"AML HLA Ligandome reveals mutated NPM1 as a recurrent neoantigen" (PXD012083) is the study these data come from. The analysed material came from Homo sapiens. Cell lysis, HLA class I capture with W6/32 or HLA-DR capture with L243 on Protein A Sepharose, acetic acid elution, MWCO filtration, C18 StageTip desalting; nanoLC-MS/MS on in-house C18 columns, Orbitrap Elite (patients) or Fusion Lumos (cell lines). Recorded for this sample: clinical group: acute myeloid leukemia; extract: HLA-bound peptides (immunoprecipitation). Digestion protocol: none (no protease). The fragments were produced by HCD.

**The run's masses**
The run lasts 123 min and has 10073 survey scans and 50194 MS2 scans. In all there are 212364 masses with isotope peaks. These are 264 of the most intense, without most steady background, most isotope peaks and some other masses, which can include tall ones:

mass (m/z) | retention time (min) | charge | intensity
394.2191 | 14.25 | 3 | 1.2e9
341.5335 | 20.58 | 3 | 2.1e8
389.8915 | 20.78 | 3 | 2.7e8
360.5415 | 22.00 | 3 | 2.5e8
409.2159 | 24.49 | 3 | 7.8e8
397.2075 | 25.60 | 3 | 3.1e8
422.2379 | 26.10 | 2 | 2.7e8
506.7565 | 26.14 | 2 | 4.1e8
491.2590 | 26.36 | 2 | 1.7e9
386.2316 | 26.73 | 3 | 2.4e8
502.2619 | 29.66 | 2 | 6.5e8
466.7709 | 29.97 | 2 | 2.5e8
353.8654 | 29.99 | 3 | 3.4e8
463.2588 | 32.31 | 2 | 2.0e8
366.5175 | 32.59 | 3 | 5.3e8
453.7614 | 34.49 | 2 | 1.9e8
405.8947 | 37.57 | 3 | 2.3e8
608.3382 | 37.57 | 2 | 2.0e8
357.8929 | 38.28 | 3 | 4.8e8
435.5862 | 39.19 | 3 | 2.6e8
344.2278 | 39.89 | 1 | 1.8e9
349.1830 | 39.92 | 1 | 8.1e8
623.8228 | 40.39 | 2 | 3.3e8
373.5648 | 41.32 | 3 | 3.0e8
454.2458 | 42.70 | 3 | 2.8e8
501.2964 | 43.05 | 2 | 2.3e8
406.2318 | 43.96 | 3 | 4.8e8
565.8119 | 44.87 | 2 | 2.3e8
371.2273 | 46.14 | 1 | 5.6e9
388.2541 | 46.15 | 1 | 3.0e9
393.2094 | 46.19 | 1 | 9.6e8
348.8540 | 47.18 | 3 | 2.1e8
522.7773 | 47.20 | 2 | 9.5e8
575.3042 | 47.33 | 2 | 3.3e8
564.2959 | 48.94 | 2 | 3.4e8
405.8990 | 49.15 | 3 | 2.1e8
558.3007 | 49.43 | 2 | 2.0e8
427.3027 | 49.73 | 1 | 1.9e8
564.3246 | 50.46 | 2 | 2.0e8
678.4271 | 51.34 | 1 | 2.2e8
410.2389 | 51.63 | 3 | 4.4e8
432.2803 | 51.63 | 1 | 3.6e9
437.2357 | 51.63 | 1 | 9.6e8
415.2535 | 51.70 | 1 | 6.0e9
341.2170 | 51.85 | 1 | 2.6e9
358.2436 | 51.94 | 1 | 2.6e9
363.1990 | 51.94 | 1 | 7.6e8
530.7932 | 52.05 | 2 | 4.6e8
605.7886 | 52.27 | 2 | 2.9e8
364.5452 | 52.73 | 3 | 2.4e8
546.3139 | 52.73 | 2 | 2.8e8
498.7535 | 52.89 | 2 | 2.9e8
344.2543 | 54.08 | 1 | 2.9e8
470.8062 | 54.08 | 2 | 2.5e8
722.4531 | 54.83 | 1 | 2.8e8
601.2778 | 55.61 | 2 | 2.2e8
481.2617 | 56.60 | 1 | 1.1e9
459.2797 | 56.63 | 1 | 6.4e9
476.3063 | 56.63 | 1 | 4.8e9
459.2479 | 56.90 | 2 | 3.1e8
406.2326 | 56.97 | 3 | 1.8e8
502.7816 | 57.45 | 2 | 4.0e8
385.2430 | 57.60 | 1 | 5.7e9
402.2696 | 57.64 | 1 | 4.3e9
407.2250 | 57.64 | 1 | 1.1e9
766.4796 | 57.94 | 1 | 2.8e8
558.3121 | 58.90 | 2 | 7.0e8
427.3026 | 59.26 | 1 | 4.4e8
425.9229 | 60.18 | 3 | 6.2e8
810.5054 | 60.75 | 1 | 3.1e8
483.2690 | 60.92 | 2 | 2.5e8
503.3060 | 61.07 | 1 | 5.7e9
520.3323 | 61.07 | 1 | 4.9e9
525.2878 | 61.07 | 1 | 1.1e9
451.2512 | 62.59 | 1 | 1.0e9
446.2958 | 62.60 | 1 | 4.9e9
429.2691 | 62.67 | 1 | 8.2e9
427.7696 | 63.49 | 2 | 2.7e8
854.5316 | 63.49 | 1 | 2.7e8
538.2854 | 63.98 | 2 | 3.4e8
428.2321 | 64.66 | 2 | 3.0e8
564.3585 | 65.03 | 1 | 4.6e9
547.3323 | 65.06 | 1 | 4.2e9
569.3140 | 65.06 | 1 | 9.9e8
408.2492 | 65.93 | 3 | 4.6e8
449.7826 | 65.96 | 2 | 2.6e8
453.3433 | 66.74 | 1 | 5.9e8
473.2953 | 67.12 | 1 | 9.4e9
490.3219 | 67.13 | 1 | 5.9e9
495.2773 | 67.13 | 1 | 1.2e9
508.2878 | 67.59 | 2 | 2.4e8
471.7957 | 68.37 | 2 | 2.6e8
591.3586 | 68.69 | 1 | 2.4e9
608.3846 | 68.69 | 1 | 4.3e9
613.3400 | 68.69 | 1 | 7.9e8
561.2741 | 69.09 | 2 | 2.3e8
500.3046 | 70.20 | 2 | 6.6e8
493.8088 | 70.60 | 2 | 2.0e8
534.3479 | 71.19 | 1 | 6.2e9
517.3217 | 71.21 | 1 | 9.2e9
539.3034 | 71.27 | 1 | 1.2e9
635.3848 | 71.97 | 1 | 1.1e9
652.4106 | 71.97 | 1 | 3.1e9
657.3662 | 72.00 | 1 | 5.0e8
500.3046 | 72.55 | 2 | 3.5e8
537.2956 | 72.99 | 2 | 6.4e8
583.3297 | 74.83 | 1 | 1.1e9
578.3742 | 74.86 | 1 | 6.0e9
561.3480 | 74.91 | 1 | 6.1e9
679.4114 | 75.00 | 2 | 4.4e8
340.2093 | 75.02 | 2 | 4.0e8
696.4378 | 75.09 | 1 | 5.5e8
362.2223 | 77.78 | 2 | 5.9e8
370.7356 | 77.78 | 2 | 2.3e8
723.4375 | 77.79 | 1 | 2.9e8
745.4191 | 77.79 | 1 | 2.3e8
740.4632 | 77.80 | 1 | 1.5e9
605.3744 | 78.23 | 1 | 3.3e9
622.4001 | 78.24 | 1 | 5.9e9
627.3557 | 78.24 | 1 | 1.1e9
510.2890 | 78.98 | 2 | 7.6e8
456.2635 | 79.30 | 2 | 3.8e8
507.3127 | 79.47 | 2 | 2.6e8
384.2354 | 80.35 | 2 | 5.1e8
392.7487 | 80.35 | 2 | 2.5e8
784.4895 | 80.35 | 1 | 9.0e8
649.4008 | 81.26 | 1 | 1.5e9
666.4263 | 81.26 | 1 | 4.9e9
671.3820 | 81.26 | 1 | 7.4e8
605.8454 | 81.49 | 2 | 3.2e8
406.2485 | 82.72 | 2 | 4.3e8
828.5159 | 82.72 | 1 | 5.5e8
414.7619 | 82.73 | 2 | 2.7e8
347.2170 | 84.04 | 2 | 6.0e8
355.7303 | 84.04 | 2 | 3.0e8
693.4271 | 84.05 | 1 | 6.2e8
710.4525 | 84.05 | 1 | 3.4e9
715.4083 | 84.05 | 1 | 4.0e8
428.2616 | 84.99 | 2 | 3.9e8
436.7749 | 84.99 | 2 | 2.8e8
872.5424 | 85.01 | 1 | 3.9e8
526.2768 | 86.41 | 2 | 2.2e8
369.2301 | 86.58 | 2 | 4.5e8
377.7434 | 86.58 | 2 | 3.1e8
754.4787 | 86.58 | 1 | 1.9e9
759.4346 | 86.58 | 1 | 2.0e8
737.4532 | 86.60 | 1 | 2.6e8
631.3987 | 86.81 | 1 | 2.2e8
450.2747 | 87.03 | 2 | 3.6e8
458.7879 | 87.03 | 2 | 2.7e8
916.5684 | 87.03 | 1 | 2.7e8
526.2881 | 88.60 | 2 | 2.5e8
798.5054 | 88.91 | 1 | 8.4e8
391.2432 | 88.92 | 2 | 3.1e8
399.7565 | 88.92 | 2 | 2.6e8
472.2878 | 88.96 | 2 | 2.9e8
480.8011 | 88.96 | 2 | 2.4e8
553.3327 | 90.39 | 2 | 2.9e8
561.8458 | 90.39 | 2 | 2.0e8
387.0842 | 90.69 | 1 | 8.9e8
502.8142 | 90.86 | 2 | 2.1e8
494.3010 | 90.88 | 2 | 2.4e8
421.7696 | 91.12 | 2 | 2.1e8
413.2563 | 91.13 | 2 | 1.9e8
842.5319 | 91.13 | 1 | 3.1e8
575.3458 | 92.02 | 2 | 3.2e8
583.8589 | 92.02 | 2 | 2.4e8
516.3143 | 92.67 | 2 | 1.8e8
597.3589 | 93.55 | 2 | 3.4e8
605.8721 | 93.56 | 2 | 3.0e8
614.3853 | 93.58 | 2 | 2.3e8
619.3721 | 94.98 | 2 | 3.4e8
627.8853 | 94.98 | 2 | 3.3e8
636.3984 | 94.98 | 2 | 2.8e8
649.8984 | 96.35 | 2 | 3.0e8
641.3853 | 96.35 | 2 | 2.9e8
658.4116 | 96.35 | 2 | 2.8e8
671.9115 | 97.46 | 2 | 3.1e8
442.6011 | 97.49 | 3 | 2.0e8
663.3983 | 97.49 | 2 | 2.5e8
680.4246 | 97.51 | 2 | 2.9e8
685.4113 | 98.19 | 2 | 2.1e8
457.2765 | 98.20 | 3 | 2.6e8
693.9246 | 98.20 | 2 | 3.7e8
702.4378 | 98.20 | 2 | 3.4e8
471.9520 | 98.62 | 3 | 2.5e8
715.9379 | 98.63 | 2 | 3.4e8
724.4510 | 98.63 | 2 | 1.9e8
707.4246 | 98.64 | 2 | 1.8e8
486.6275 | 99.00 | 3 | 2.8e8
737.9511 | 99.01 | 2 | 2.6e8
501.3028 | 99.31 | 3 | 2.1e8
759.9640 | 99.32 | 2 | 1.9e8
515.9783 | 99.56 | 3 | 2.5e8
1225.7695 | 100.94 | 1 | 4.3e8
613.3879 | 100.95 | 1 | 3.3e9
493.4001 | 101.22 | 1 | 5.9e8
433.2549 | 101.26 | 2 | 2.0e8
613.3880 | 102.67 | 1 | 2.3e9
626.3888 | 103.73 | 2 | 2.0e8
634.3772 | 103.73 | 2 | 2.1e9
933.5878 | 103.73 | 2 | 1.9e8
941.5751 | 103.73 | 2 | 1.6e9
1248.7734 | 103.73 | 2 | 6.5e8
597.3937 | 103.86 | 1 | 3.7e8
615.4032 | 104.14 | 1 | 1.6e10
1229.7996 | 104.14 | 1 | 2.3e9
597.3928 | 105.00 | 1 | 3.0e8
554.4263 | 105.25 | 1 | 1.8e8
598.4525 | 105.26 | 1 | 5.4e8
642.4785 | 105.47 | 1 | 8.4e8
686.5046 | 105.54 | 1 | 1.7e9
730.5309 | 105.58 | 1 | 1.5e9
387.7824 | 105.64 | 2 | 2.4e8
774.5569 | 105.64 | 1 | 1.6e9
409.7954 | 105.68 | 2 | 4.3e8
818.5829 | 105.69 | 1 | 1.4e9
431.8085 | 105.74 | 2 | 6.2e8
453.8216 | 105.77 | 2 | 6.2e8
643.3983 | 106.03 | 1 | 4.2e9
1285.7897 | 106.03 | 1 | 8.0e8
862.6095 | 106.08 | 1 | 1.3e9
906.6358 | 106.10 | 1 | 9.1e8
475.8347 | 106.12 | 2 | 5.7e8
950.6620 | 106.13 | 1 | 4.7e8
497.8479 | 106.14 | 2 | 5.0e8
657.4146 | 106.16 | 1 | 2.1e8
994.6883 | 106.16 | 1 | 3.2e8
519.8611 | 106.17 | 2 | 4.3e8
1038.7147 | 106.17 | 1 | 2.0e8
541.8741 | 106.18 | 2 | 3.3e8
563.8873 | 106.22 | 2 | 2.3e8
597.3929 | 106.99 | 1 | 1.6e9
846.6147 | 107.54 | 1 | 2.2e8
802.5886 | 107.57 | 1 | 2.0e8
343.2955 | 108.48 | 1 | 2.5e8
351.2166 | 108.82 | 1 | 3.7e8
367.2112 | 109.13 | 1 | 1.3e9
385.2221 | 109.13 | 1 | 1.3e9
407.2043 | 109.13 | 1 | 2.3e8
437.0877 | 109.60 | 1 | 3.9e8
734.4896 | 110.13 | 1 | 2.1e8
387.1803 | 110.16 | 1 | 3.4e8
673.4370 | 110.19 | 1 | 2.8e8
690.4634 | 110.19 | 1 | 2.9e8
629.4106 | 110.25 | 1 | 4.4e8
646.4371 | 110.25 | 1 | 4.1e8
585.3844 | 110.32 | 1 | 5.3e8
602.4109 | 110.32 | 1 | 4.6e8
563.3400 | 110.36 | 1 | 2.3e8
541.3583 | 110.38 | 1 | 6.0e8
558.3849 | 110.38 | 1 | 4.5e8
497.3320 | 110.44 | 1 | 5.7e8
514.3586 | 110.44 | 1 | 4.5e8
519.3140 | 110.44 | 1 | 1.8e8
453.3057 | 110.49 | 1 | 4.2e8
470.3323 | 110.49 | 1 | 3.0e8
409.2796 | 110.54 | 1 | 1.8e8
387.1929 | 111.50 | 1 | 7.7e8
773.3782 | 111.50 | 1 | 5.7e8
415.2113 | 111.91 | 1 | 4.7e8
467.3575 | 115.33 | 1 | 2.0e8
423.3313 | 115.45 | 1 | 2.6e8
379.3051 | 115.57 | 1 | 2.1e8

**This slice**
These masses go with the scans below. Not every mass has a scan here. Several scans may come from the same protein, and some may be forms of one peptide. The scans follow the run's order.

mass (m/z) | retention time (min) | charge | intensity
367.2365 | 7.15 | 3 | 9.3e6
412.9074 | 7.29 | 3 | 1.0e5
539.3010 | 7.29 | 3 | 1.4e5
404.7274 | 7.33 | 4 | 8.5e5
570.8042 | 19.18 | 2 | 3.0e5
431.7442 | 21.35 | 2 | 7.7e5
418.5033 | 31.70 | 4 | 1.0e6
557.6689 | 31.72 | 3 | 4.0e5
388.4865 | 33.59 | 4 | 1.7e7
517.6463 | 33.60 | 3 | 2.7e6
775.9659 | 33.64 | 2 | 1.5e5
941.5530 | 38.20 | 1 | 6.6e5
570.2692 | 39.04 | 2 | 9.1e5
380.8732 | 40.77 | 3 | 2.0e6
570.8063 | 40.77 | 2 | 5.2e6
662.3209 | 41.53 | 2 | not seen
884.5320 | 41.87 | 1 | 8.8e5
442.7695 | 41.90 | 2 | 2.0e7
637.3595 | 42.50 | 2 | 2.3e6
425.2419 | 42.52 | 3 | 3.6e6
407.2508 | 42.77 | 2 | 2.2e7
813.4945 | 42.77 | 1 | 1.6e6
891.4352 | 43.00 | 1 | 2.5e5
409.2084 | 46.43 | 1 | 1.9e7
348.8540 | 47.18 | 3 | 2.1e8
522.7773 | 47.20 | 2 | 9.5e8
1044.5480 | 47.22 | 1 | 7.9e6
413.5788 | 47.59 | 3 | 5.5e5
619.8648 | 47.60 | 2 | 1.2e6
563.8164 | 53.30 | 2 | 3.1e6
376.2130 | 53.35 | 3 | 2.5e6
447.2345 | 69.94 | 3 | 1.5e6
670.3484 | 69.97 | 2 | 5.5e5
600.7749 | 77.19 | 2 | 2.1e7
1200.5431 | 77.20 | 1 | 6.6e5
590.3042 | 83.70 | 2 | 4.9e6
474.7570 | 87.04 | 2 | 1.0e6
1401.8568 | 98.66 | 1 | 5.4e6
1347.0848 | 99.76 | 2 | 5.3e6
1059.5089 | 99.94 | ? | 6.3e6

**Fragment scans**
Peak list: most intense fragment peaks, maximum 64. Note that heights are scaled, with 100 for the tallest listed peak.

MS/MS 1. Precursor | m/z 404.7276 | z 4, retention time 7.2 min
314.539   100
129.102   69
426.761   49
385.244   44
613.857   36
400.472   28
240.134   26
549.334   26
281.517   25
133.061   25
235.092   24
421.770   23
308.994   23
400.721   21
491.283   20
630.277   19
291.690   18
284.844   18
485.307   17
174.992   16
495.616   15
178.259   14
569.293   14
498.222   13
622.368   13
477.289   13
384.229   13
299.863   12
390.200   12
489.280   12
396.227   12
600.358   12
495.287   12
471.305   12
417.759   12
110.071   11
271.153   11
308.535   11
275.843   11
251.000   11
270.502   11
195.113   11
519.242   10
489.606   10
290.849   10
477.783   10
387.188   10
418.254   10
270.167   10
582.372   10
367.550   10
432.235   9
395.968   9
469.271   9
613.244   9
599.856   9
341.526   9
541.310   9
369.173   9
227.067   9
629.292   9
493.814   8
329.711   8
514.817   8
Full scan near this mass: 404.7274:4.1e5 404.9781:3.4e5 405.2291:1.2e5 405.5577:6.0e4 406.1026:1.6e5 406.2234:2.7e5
Assignment: GRLRGTKTVQEKEN (confidence 90%)
From: Large ribosomal subunit protein uL2 (RPL8, P62917)
Fragment ions: [(133.06, "y1"), (290.85, "b8^3"), (385.24, "b7^2"), (387.19, "internal EKE"), (390.20, "y3"), (400.47, "prec-17^4"), (400.72, "prec-17^4 13C"), (426.76, "b8-18^2"), (485.31, "b9^2"), (495.29, "b13^3"), (495.62, "b13^3 13C"), (519.24, "y4"), (549.33, "b10^2"), (613.86, "b11^2"), (629.29, "y5-18"), (630.28, "y5-17")]

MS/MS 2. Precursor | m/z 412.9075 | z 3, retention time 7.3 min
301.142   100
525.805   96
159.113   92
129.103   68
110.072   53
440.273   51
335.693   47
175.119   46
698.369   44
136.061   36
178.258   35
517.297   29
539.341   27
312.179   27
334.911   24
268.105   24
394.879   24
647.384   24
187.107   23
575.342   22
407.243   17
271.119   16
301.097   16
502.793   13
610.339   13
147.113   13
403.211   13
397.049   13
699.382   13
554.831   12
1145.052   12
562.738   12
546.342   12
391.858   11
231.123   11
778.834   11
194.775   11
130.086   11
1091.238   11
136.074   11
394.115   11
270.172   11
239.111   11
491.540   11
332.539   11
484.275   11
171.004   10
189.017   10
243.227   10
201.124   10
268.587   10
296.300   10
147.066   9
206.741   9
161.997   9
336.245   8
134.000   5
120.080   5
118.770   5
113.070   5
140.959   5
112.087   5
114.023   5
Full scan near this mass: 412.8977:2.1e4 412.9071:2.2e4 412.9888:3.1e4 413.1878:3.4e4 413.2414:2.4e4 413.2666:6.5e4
Assignment: SVFRAHVKHR (confidence 99%)
From: Large ribosomal subunit protein uL2 (RPL8, P62917)
Fragment ions: [(110.07, "imm. H"), (112.09, "imm. R-17"), (120.08, "imm. F"), (159.11, "a2"), (175.12, "y1"), (187.11, "b2"), (270.17, "y4^2"), (312.18, "y2"), (440.27, "y3"), (517.30, "y8-17^2"), (525.81, "y8^2"), (539.34, "y4"), (575.34, "y9^2"), (698.37, "b6")]

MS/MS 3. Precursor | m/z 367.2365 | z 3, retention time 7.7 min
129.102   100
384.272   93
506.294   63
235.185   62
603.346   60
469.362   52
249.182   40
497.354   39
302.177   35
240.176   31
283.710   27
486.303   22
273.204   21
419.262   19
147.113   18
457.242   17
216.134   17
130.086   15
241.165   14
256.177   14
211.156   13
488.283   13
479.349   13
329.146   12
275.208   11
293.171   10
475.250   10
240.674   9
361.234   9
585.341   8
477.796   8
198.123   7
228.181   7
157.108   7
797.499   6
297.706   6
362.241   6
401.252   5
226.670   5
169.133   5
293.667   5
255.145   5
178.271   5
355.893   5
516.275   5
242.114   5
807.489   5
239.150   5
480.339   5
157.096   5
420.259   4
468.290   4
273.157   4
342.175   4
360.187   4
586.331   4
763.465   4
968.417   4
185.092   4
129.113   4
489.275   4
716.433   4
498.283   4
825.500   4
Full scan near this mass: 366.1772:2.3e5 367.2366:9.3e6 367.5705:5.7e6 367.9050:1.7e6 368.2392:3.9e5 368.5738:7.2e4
Assignment: RVKLPSGSKK (confidence 99%)
From: Large ribosomal subunit protein uL2 (RPL8, P62917)
Fragment ions: [(129.10, "y1-18"), (129.11, "a1"), (130.09, "y1-17"), (147.11, "y1"), (157.10, "internal PS-28"), (185.09, "internal PS"), (198.12, "internal SK-18"), (216.13, "internal SK"), (228.18, "a2"), (239.15, "b2-17"), (240.18, "b4-18^2"), (242.11, "internal PSG"), (249.18, "b4^2"), (255.15, "internal GSK-18"), (256.18, "b2"), (273.16, "internal GSK"), (275.21, "y2"), (293.17, "y6-18^2"), (293.67, "y6-17^2"), (297.71, "b5^2"), (302.18, "y6^2"), (329.15, "internal PSGS"), (360.19, "internal SGSK"), (361.23, "prec-18^3"), (362.24, "y3"), (384.27, "b3"), (401.25, "y4-18"), (419.26, "y4"), (457.24, "internal PSGSK"), (468.29, "b9-18^2"), (469.36, "a4"), (479.35, "b4-18"), (488.28, "y5-18"), (497.35, "b4"), (506.29, "y5"), (585.34, "y6-18"), (603.35, "y6"), (716.43, "y7"), (797.50, "a8"), (807.49, "b8-18"), (825.50, "b8")]

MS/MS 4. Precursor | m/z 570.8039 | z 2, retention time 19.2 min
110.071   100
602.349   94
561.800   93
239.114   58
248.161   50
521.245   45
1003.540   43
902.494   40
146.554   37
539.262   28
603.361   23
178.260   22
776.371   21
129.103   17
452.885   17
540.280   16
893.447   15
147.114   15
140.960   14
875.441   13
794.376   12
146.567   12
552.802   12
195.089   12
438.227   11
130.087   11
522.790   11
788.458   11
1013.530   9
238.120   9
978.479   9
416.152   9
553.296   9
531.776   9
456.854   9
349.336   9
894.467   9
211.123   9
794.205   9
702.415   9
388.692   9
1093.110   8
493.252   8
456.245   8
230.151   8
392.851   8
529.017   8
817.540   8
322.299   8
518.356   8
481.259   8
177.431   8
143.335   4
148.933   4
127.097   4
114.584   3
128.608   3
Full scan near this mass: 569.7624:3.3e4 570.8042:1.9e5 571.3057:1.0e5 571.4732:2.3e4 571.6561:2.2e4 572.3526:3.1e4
Assignment: HTNSVPGTVTK (confidence 99%)
From: Phosphatidylinositol 4-phosphate 3-kinase C2 domain-containing subunit alpha (PIK3C2A, O00443)
Fragment ions: [(110.07, "imm. H"), (129.10, "y1-18"), (130.09, "y1-17"), (147.11, "y1"), (211.12, "a2"), (230.15, "y2-18"), (239.11, "b2"), (248.16, "y2"), (388.69, "b8-18^2"), (438.23, "b9-18^2"), (456.25, "internal PGTVT"), (521.25, "b5-18"), (539.26, "b5"), (561.80, "prec-18^2"), (602.35, "y6"), (776.37, "b8-18"), (788.46, "y8"), (794.38, "b8"), (875.44, "b9-18"), (893.45, "b9"), (902.49, "y9"), (1003.54, "y10")]

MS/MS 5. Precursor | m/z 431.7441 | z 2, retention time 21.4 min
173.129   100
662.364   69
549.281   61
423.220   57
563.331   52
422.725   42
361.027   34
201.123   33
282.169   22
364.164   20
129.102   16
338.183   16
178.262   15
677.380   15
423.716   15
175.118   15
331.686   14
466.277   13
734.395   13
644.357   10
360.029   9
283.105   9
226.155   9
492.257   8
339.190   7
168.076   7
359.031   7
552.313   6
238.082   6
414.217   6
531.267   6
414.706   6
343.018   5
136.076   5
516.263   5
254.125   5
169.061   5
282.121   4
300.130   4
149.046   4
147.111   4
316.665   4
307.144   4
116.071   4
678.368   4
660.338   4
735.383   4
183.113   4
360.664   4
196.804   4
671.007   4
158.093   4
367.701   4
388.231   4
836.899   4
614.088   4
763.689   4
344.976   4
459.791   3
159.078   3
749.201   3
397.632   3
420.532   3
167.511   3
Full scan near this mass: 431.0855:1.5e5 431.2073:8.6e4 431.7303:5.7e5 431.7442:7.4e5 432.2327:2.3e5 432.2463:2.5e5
Assignment: SLIGKGGCK (confidence 99%)
From: Poly(rC)-binding protein 2 (PCBP2, Q15366) (or a close relative)
Fragment ions: [(129.10, "y1-18"), (147.11, "y1"), (173.13, "a2"), (183.11, "b2-18"), (201.12, "b2"), (307.14, "y3"), (331.69, "y7^2"), (364.16, "y4"), (388.23, "y8^2"), (492.26, "y5"), (549.28, "y6"), (662.36, "y7")]

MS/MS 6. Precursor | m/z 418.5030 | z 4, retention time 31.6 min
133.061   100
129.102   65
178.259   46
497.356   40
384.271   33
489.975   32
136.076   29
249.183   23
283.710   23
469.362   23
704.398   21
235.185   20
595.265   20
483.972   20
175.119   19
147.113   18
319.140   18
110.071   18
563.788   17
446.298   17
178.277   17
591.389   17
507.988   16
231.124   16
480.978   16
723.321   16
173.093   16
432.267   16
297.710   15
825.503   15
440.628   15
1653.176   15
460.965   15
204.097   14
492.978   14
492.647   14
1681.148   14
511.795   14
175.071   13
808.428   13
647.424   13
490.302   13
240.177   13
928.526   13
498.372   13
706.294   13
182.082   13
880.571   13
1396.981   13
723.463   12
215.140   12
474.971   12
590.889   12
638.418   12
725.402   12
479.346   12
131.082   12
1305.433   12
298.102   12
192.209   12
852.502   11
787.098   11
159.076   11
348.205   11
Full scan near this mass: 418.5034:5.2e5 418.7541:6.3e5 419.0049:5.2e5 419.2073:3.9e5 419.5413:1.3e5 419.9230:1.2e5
Relative to scan 3, the neutral mass is about 571.30 Da heavier. The peaks in common include that scan's b3, b4, b4^2, b5^2 and b8.
Assignment: RVKLPSGSKKVISSAN (confidence 99%)
From: Large ribosomal subunit protein uL2 (RPL8, P62917)
Fragment ions: [(133.06, "y1"), (204.10, "y2"), (240.18, "b4-18^2"), (249.18, "b4^2"), (297.71, "b5^2"), (384.27, "b3"), (460.97, "b13^3"), (469.36, "a4"), (479.35, "b4-18"), (489.98, "b14^3"), (497.36, "b4"), (590.89, "b11^2"), (591.39, "b11^2 13C"), (638.42, "b12-18^2"), (647.42, "b12^2"), (825.50, "b8")]

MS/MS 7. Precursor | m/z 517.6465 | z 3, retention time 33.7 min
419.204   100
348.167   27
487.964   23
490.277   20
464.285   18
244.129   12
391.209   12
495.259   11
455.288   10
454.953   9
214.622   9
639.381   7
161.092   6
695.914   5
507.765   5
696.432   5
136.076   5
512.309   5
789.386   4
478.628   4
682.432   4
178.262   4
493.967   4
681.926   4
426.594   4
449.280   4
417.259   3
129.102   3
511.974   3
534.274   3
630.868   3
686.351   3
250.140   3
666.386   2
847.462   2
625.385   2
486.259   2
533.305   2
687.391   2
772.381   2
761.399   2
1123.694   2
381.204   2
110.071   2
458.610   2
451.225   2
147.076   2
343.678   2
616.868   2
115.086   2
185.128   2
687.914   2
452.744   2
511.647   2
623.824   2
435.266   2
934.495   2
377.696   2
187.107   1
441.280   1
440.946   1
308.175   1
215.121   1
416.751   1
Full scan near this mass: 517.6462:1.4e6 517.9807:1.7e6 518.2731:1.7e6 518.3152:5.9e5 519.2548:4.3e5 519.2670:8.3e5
Assignment: RRDAPAGRKVGLIAA (confidence 90%)
From: Large ribosomal subunit protein uL2 (RPL8, P62917)
Fragment ions: [(161.09, "y2"), (214.62, "b3^2"), (250.14, "b4^2"), (511.65, "prec-18^3"), (511.97, "prec-17^3"), (512.31, "prec-17^3 13C"), (630.87, "b12-17^2"), (639.38, "b12^2"), (1123.69, "y12")]

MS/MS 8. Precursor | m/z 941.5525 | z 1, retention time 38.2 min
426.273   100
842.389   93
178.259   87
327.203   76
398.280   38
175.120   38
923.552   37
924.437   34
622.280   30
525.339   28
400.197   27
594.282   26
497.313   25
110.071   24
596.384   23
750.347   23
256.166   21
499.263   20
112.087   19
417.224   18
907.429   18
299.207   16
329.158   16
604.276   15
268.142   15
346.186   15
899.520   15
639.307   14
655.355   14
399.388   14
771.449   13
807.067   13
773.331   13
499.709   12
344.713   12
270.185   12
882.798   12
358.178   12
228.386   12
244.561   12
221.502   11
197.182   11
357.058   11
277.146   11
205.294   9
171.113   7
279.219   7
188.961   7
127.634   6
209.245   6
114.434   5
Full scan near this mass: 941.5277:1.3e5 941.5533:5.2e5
Assignment: AVVGVVAGGGR (confidence 99%)
From: Large ribosomal subunit protein uL2 (RPL8, P62917)
Fragment ions: [(112.09, "imm. R-17"), (171.11, "b2"), (175.12, "y1"), (256.17, "internal VVG"), (270.19, "b3"), (299.21, "a4"), (327.20, "b4"), (346.19, "y4"), (398.28, "a5"), (400.20, "y5-17"), (417.22, "y5"), (426.27, "b5"), (499.26, "y6-17"), (525.34, "b6"), (596.38, "b7"), (655.36, "y8-17"), (771.45, "y9"), (923.55, "prec-18")]

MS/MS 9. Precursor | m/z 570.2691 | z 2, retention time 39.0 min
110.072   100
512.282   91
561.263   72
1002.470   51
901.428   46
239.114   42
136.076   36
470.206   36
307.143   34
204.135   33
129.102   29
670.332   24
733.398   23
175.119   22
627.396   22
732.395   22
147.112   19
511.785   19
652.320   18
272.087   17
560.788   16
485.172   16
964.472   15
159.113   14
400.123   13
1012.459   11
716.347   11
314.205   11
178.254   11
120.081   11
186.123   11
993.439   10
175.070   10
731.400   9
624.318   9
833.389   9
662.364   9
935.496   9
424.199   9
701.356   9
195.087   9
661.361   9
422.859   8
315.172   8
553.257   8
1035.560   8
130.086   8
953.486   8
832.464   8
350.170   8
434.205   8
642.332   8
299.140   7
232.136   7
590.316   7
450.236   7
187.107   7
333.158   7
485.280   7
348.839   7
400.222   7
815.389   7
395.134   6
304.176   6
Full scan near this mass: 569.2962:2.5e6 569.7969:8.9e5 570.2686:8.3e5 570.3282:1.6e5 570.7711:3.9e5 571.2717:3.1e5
Assignment: HTGQFVYCGK (confidence 99%)
From: Large ribosomal subunit protein uL2 (RPL8, P62917)
Fragment ions: [(110.07, "imm. H"), (120.08, "imm. F"), (129.10, "y1-18"), (130.09, "y1-17"), (136.08, "imm. Y"), (147.11, "y1"), (186.12, "y2-18"), (187.11, "y2-17"), (204.14, "y2"), (239.11, "b2"), (307.14, "y3"), (333.16, "internal GQF"), (424.20, "b4"), (434.21, "internal TGQF"), (470.21, "y4"), (553.26, "b5-18"), (561.26, "prec-18^2"), (642.33, "a6"), (652.32, "b6-18"), (670.33, "b6"), (716.35, "y6"), (815.39, "b7-18"), (833.39, "b7"), (901.43, "y8"), (993.44, "b9"), (1002.47, "y9")]

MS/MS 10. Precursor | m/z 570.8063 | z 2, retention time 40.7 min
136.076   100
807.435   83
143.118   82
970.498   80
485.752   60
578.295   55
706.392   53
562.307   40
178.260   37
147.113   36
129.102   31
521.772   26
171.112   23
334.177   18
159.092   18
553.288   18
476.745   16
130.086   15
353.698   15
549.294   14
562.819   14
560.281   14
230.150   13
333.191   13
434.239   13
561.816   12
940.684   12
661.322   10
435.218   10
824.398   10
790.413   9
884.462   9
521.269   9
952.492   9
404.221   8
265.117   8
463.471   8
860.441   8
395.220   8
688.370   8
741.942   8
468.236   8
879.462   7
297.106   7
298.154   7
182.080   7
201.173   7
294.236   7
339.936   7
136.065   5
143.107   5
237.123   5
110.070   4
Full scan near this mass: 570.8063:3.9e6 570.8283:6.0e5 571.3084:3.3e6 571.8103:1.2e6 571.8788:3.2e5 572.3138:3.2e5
Assignment: GLYTKGSTWK (confidence 99%)
From: Nicotinamide/nicotinic acid mononucleotide adenylyltransferase 3 (NMNAT3, Q96T66)
Fragment ions: [(129.10, "y1-18"), (130.09, "y1-17"), (136.08, "imm. Y"), (143.12, "a2"), (147.11, "y1"), (159.09, "imm. W"), (171.11, "b2"), (230.15, "internal TK"), (237.12, "internal YT-28"), (265.12, "internal YT"), (333.19, "y2"), (334.18, "b3"), (353.70, "y6^2"), (395.22, "y7-18^2"), (404.22, "y7^2"), (434.24, "y3"), (435.22, "b4"), (476.75, "y8-18^2"), (485.75, "y8^2"), (521.27, "y4"), (560.28, "y5-18"), (578.30, "y5"), (688.37, "y6-18"), (706.39, "y6"), (790.41, "b8-18"), (807.44, "y7"), (952.49, "y8-18"), (970.50, "y8")]

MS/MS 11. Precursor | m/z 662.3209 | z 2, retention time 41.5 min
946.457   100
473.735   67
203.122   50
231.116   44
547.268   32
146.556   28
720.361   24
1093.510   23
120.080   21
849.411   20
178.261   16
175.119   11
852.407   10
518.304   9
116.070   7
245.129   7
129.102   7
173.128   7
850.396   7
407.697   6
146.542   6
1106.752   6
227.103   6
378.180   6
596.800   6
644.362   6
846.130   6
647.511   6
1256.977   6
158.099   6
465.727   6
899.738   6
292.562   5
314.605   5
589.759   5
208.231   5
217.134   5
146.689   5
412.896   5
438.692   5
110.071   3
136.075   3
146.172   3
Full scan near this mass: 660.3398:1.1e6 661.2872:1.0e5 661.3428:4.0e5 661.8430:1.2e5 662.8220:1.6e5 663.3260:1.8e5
Assignment: MVFPESDSQKR (confidence 99%)
From: Phosphatidylinositol 4-phosphate 3-kinase C2 domain-containing subunit alpha (PIK3C2A, O00443)
Fragment ions: [(120.08, "imm. F"), (175.12, "y1"), (203.12, "a2"), (217.13, "internal FP-28"), (227.10, "internal PE"), (231.12, "b2"), (245.13, "internal FP"), (378.18, "b3"), (473.74, "y8^2"), (518.30, "y4"), (547.27, "y9^2"), (596.80, "y10^2"), (720.36, "y6"), (849.41, "y7"), (946.46, "y8"), (1093.51, "y9")]

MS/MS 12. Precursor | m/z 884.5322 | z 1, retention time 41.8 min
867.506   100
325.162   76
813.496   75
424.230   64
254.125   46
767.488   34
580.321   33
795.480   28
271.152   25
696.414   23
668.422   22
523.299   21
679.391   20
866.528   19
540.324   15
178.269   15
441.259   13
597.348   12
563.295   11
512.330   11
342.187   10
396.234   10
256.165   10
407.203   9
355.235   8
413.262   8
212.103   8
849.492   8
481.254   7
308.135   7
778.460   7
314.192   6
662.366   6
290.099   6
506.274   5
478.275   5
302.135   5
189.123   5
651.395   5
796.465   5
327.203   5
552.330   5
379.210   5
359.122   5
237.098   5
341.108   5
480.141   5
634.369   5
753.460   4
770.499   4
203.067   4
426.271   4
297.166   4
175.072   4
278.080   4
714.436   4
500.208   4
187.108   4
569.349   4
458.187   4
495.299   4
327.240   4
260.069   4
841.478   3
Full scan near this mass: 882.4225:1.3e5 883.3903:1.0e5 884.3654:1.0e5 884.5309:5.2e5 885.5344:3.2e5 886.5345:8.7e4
Assignment: NRAVVGVVA (confidence 99%)
From: Large ribosomal subunit protein uL2 (RPL8, P62917)
Fragment ions: [(189.12, "y2"), (256.17, "internal VVG"), (271.15, "b2"), (314.19, "a3"), (327.20, "y4-18"), (342.19, "b3"), (355.24, "internal VVGV"), (413.26, "a4"), (424.23, "b4-17"), (441.26, "b4"), (512.33, "a5"), (523.30, "b5-17"), (540.32, "b5"), (569.35, "a6"), (580.32, "b6-17"), (597.35, "b6"), (668.42, "a7"), (679.39, "b7-17"), (696.41, "b7"), (753.46, "y8-17"), (767.49, "a8"), (770.50, "y8"), (778.46, "b8-17"), (795.48, "b8"), (866.53, "prec-18"), (867.51, "prec-17")]

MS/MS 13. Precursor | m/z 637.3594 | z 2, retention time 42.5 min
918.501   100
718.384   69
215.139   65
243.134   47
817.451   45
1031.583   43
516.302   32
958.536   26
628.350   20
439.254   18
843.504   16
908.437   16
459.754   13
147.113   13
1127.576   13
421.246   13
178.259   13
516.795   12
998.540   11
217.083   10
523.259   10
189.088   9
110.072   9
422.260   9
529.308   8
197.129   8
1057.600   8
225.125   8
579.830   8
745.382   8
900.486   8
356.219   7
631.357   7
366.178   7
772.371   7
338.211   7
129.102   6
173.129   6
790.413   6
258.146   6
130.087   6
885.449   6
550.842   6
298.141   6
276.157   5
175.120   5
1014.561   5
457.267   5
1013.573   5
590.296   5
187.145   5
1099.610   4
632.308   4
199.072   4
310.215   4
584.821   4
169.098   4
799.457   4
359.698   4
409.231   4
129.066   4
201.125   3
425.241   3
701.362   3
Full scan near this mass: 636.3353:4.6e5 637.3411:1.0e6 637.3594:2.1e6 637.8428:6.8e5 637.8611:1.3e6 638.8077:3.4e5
Assignment: EIITVSDGRGVK (confidence 98%)
From: Vacuolar protein-sorting-associated protein 25 (VPS25, Q9BRG1)
Fragment ions: [(129.10, "y1-18"), (130.09, "y1-17"), (147.11, "y1"), (173.13, "internal TV-28"), (201.13, "internal TV"), (215.14, "a2"), (225.13, "b2-18"), (243.13, "b2"), (338.21, "b3-18"), (356.22, "b3"), (359.70, "y7^2"), (409.23, "y8^2"), (439.25, "b4-18"), (457.27, "b4"), (459.75, "y9^2"), (516.30, "y10^2"), (628.35, "prec-18^2"), (631.36, "y6"), (701.36, "y7-17"), (718.38, "y7"), (817.45, "y8"), (900.49, "y9-18"), (918.50, "y9"), (1013.57, "y10-18"), (1014.56, "y10-17"), (1031.58, "y10")]
Probable second peptide in the scan: DTVDGQRILEK, charge 2, m/z 637.34; its peaks: b2 217.08, y2 276.16, y7 843.50, b8 885.45, y8 958.54, y9 1057.60, b10 1127.58

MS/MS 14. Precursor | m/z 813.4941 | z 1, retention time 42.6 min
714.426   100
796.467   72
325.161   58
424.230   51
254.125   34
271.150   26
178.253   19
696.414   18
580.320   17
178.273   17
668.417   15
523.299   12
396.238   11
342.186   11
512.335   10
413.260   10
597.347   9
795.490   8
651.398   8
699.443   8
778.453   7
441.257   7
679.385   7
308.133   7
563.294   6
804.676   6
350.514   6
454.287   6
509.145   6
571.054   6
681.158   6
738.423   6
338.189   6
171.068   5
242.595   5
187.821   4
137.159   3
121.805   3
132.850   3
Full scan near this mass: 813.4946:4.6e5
Relative to scan 12, this peptide measures about 71.04 Da lighter. The peaks in common include that scan's b2, b3, b4, b6 and b7.
Assignment: NRAVVGVV (confidence 99%)
From: Large ribosomal subunit protein uL2 (RPL8, P62917)
Fragment ions: [(271.15, "b2"), (342.19, "b3"), (413.26, "a4"), (424.23, "b4-17"), (441.26, "b4"), (523.30, "b5-17"), (580.32, "b6-17"), (597.35, "b6"), (668.42, "a7"), (679.39, "b7-17"), (696.41, "b7"), (699.44, "y7"), (795.49, "prec-18"), (796.47, "prec-17")]

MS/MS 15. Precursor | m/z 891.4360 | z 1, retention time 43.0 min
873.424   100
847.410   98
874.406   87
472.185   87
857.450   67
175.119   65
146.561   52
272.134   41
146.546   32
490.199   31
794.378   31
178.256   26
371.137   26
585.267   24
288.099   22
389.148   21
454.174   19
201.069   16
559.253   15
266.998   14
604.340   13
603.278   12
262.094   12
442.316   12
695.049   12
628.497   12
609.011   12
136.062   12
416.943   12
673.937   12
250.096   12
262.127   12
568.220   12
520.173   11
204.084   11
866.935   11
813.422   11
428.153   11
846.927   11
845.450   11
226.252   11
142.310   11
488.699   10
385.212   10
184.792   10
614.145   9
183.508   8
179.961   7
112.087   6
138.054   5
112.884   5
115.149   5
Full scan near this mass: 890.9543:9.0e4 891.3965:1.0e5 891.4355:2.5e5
Assignment: PCSTTINR (confidence 99%)
From: SWI/SNF-related matrix-associated actin-dependent regulator of chromatin subfamily B member 1 (SMARCB1, Q12824)
Fragment ions: [(112.09, "imm. R-17"), (175.12, "y1"), (201.07, "b2"), (288.10, "b3"), (371.14, "b4-18"), (389.15, "b4"), (472.19, "b5-18"), (490.20, "b5"), (585.27, "b6-18"), (603.28, "b6"), (604.34, "y5"), (794.38, "y7"), (873.42, "prec-18"), (874.41, "prec-17")]

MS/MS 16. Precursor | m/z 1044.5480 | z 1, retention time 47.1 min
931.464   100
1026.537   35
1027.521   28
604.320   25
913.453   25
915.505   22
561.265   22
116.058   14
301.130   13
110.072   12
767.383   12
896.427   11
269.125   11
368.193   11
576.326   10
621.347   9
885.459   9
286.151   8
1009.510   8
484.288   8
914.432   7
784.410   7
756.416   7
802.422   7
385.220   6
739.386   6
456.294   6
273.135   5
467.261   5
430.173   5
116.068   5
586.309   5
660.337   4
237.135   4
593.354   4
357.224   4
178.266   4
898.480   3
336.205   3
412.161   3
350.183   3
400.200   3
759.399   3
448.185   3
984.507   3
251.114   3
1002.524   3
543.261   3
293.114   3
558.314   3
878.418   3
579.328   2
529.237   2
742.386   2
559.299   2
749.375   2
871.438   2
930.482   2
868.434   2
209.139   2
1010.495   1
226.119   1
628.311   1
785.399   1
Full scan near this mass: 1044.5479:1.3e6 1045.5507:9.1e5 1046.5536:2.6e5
Assignment: ERVVHYEI (confidence 99%)
From: NADH dehydrogenase [ubiquinone] 1 beta subcomplex subunit 8, mitochondrial (NDUFB8, O95169)
Fragment ions: [(110.07, "imm. H"), (209.14, "internal VH-28"), (237.14, "internal VH"), (273.14, "internal HY-28"), (286.15, "b2"), (293.11, "internal YE"), (301.13, "internal HY"), (336.21, "internal VVH"), (357.22, "a3"), (385.22, "b3"), (400.20, "internal VHY"), (412.16, "internal HYE-18"), (430.17, "internal HYE"), (456.29, "a4"), (467.26, "b4-17"), (484.29, "b4"), (529.24, "internal VHYE"), (543.26, "y4-18"), (561.27, "y4"), (593.35, "a5"), (604.32, "b5-17"), (621.35, "b5"), (660.34, "y5"), (756.42, "a6"), (759.40, "y6"), (767.38, "b6-17"), (784.41, "b6"), (885.46, "a7"), (896.43, "b7-17"), (898.48, "y7-17"), (913.45, "b7"), (915.51, "y7"), (1026.54, "prec-18"), (1027.52, "prec-17")]

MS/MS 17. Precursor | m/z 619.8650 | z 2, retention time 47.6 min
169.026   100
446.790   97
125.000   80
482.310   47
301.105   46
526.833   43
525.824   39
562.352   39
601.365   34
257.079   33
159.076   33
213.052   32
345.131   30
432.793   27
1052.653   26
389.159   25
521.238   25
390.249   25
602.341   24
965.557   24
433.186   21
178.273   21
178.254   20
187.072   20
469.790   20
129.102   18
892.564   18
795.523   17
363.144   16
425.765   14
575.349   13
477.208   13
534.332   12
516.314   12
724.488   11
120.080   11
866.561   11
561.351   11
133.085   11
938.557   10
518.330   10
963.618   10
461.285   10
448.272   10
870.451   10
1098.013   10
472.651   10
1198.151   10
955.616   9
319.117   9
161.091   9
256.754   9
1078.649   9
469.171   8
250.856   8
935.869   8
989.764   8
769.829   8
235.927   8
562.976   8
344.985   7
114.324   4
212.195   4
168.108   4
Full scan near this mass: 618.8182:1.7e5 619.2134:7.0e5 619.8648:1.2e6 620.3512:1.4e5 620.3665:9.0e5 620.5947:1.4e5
Assignment: DAPAGRKVGLIAA (confidence 99%)
From: Large ribosomal subunit protein uL2 (RPL8, P62917)
Fragment ions: [(159.08, "a2"), (161.09, "y2"), (187.07, "b2"), (469.79, "y10-17^2"), (526.83, "y11^2"), (562.35, "y12^2"), (575.35, "b12^2"), (955.62, "y10"), (965.56, "b10"), (1052.65, "y11"), (1078.65, "b11")]

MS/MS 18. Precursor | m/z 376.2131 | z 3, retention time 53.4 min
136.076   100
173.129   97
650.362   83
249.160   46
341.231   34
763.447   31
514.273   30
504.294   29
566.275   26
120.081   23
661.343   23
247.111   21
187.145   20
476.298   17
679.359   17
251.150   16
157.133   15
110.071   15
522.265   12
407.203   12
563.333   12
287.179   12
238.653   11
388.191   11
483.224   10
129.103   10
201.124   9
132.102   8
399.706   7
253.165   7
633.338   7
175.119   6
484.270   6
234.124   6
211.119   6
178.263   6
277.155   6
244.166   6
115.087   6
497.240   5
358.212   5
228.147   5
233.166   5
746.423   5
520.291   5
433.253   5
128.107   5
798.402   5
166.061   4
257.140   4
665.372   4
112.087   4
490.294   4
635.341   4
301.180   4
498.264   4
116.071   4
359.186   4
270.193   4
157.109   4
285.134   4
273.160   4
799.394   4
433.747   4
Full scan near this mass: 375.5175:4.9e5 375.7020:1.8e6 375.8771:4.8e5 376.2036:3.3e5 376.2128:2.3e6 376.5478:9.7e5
Assignment: SLYKRYPSL (confidence 95%)
From: SWI/SNF-related matrix-associated actin-dependent regulator of chromatin subfamily B member 1 (SMARCB1, Q12824)
Fragment ions: [(112.09, "imm. R-17"), (132.10, "y1"), (136.08, "imm. Y"), (173.13, "a2"), (201.12, "b2"), (498.26, "b8^2"), (520.29, "y8^2"), (635.34, "y5"), (746.42, "y6-17"), (763.45, "y6")]

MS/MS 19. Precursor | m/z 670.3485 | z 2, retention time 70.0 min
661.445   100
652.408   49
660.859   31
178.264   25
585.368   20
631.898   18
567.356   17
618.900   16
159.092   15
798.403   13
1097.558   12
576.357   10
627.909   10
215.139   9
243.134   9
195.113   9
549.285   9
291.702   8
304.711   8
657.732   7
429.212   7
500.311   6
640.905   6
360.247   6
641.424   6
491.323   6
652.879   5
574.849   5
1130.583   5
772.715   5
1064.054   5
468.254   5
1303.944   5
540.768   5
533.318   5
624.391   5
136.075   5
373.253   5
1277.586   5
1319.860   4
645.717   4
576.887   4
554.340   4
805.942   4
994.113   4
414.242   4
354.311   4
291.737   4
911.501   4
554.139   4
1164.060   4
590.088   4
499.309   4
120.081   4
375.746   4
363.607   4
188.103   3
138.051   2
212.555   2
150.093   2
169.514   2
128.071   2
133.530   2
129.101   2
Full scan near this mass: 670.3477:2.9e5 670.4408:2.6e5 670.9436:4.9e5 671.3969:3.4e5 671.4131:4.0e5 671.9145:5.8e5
Assignment: LEWLDKSKSSF (confidence 90%)
From: Vacuolar protein-sorting-associated protein 25 (VPS25, Q9BRG1)
Fragment ions: [(120.08, "imm. F"), (159.09, "imm. W"), (215.14, "a2"), (243.13, "b2"), (429.21, "b3"), (468.25, "y4"), (540.77, "y9-17^2"), (549.29, "y9^2"), (798.40, "y7"), (911.50, "y8"), (1097.56, "y9")]

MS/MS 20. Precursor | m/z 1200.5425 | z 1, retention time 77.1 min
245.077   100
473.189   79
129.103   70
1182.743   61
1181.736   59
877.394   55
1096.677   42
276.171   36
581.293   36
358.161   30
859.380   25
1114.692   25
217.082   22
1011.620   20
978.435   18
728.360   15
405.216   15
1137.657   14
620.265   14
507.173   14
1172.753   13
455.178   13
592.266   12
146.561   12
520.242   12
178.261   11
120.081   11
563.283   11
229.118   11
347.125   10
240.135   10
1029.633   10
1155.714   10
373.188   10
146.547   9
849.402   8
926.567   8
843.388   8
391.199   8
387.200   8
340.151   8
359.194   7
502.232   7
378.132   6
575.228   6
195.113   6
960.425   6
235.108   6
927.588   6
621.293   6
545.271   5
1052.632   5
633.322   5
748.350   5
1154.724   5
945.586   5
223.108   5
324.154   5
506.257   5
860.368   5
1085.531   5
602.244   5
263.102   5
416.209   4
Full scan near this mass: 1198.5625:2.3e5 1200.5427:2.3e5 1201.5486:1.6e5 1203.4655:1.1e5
Assignment: DEIDFKETGF (confidence 99%)
From: Serine/threonine-protein phosphatase 6 regulatory subunit 3 (PPP6R3, Q5H9R7)
Fragment ions: [(120.08, "imm. F"), (217.08, "a2"), (223.11, "y2"), (229.12, "internal ID"), (235.11, "internal DF-28"), (245.08, "b2"), (263.10, "internal DF"), (276.17, "internal FK"), (324.15, "y3"), (358.16, "b3"), (359.19, "internal KET"), (387.20, "internal FKE-18"), (391.20, "internal DFK"), (405.22, "internal FKE"), (473.19, "b4"), (520.24, "internal DFKE"), (563.28, "y5-18"), (581.29, "y5"), (602.24, "b5-18"), (728.36, "y6"), (748.35, "b6"), (843.39, "y7"), (849.40, "a7"), (859.38, "b7-18"), (860.37, "b7-17"), (877.39, "b7"), (960.43, "b8-18"), (978.44, "b8")]

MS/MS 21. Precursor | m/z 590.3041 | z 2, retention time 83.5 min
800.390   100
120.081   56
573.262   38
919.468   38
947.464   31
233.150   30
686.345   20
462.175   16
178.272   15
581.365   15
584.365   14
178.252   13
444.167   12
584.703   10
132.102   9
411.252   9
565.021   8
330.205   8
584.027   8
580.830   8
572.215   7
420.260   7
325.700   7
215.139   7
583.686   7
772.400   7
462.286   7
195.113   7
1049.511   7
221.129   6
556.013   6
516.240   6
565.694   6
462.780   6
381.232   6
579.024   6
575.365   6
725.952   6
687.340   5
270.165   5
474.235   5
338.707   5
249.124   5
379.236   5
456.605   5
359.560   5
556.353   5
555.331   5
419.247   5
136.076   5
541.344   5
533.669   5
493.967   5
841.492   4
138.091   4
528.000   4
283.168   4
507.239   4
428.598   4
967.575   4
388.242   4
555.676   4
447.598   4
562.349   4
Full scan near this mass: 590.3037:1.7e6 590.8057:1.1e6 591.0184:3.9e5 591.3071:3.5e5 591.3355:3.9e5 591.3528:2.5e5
Assignment: DRVSDINFTL (confidence 99%)
From: Serine/threonine-protein phosphatase 6 regulatory subunit 3 (PPP6R3, Q5H9R7)
Fragment ions: [(120.08, "imm. F"), (132.10, "y1"), (215.14, "y2-18"), (221.13, "internal FT-28"), (233.15, "y2"), (249.12, "internal FT"), (474.24, "b8^2"), (516.24, "b9-17^2"), (573.26, "b5"), (686.35, "b6"), (800.39, "b7"), (919.47, "a8"), (947.46, "b8")]

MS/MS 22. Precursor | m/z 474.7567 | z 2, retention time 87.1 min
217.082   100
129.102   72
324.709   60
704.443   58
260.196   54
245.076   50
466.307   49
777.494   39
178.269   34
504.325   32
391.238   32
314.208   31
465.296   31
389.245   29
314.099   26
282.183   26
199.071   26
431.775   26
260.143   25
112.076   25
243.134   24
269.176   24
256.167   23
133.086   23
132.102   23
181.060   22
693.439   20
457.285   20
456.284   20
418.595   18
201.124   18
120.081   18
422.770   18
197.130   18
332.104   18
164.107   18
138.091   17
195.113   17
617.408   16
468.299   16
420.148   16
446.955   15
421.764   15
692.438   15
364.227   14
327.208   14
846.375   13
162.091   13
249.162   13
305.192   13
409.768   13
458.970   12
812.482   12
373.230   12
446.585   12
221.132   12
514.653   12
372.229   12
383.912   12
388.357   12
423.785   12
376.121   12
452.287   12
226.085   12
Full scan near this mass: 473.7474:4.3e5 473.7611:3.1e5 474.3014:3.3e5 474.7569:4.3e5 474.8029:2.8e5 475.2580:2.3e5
Assignment: DESLLMKL (confidence 99%)
From: Serine/threonine-protein phosphatase 6 regulatory subunit 3 (PPP6R3, Q5H9R7)
Fragment ions: [(132.10, "y1"), (217.08, "a2"), (245.08, "b2"), (260.20, "y2"), (314.10, "b3-18"), (314.21, "internal SLL"), (332.10, "b3"), (373.23, "y3-18"), (391.24, "y3"), (504.33, "y4"), (617.41, "y5"), (704.44, "y6")]

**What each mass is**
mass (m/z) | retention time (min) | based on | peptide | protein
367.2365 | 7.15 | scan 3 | RVKLPSGSKK | RPL8
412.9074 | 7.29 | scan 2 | SVFRAHVKHR | RPL8
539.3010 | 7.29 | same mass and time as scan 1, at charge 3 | GRLRGTKTVQEKEN | RPL8
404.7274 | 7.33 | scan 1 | GRLRGTKTVQEKEN | RPL8
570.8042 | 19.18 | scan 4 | HTNSVPGTVTK | PIK3C2A
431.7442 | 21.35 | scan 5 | SLIGKGGCK | PCBP2 (or a close relative)
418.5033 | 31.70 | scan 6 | RVKLPSGSKKVISSAN | RPL8
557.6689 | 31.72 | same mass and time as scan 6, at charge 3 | RVKLPSGSKKVISSAN | RPL8
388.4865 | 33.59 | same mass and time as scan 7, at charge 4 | RRDAPAGRKVGLIAA | RPL8
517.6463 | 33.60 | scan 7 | RRDAPAGRKVGLIAA | RPL8
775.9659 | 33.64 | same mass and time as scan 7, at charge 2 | RRDAPAGRKVGLIAA | RPL8
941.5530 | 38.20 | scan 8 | AVVGVVAGGGR | RPL8
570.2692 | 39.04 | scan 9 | HTGQFVYCGK | RPL8
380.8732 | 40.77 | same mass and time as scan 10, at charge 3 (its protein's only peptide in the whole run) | GLYTKGSTWK | NMNAT3 (rests on one peptide)
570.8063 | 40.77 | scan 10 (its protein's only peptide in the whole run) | GLYTKGSTWK | NMNAT3 (rests on one peptide)
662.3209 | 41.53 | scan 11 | MVFPESDSQKR | PIK3C2A
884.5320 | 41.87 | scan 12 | NRAVVGVVA | RPL8
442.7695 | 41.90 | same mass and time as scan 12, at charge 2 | NRAVVGVVA | RPL8
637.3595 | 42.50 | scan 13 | EIITVSDGRGVK | VPS25
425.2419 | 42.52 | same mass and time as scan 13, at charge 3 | EIITVSDGRGVK | VPS25
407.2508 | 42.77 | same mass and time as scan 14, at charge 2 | NRAVVGVV | RPL8
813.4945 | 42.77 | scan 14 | NRAVVGVV | RPL8
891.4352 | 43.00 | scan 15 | PCSTTINR | SMARCB1
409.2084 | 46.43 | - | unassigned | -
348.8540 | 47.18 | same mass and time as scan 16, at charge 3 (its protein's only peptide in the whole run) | ERVVHYEI | NDUFB8 (rests on one peptide)
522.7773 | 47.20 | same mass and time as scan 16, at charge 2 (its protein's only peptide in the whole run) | ERVVHYEI | NDUFB8 (rests on one peptide)
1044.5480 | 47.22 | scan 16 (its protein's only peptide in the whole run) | ERVVHYEI | NDUFB8 (rests on one peptide)
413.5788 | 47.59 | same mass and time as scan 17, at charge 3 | DAPAGRKVGLIAA | RPL8
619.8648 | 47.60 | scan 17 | DAPAGRKVGLIAA | RPL8
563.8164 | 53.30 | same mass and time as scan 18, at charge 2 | SLYKRYPSL | SMARCB1
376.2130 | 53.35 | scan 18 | SLYKRYPSL | SMARCB1
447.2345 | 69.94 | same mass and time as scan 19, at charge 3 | LEWLDKSKSSF | VPS25
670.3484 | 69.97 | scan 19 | LEWLDKSKSSF | VPS25
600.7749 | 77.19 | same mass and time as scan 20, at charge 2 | DEIDFKETGF | PPP6R3
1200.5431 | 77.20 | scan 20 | DEIDFKETGF | PPP6R3
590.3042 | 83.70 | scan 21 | DRVSDINFTL | PPP6R3
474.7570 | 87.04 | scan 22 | DESLLMKL | PPP6R3
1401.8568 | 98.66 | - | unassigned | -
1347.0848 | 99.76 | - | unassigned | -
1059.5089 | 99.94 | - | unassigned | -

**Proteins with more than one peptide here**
- Scans 1, 2, 3, 6, 7, 8, 9, 12, 14 and 17: 10 peptides of Large ribosomal subunit protein uL2 (RPL8, P62917). These scans cover residues 14-23, 83-92, 147-174, 226-240 and 244-257 of its 257 residues.
- Scans 4 and 11: 2 peptides of Phosphatidylinositol 4-phosphate 3-kinase C2 domain-containing subunit alpha (PIK3C2A, O00443). These scans cover residues 76-86 and 816-826 of its 1686 residues.
- Scans 13 and 19: 2 peptides of Vacuolar protein-sorting-associated protein 25 (VPS25, Q9BRG1). These scans cover residues 87-97 and 163-174 of its 176 residues.
- Scans 15 and 18: 2 peptides of SWI/SNF-related matrix-associated actin-dependent regulator of chromatin subfamily B member 1 (SMARCB1, Q12824). These scans cover residues 42-50 and 146-153 of its 385 residues.
- Scans 20, 21 and 22: 3 peptides of Serine/threonine-protein phosphatase 6 regulatory subunit 3 (PPP6R3, Q5H9R7). These scans cover residues 99-106, 527-536 and 581-590 of its 873 residues.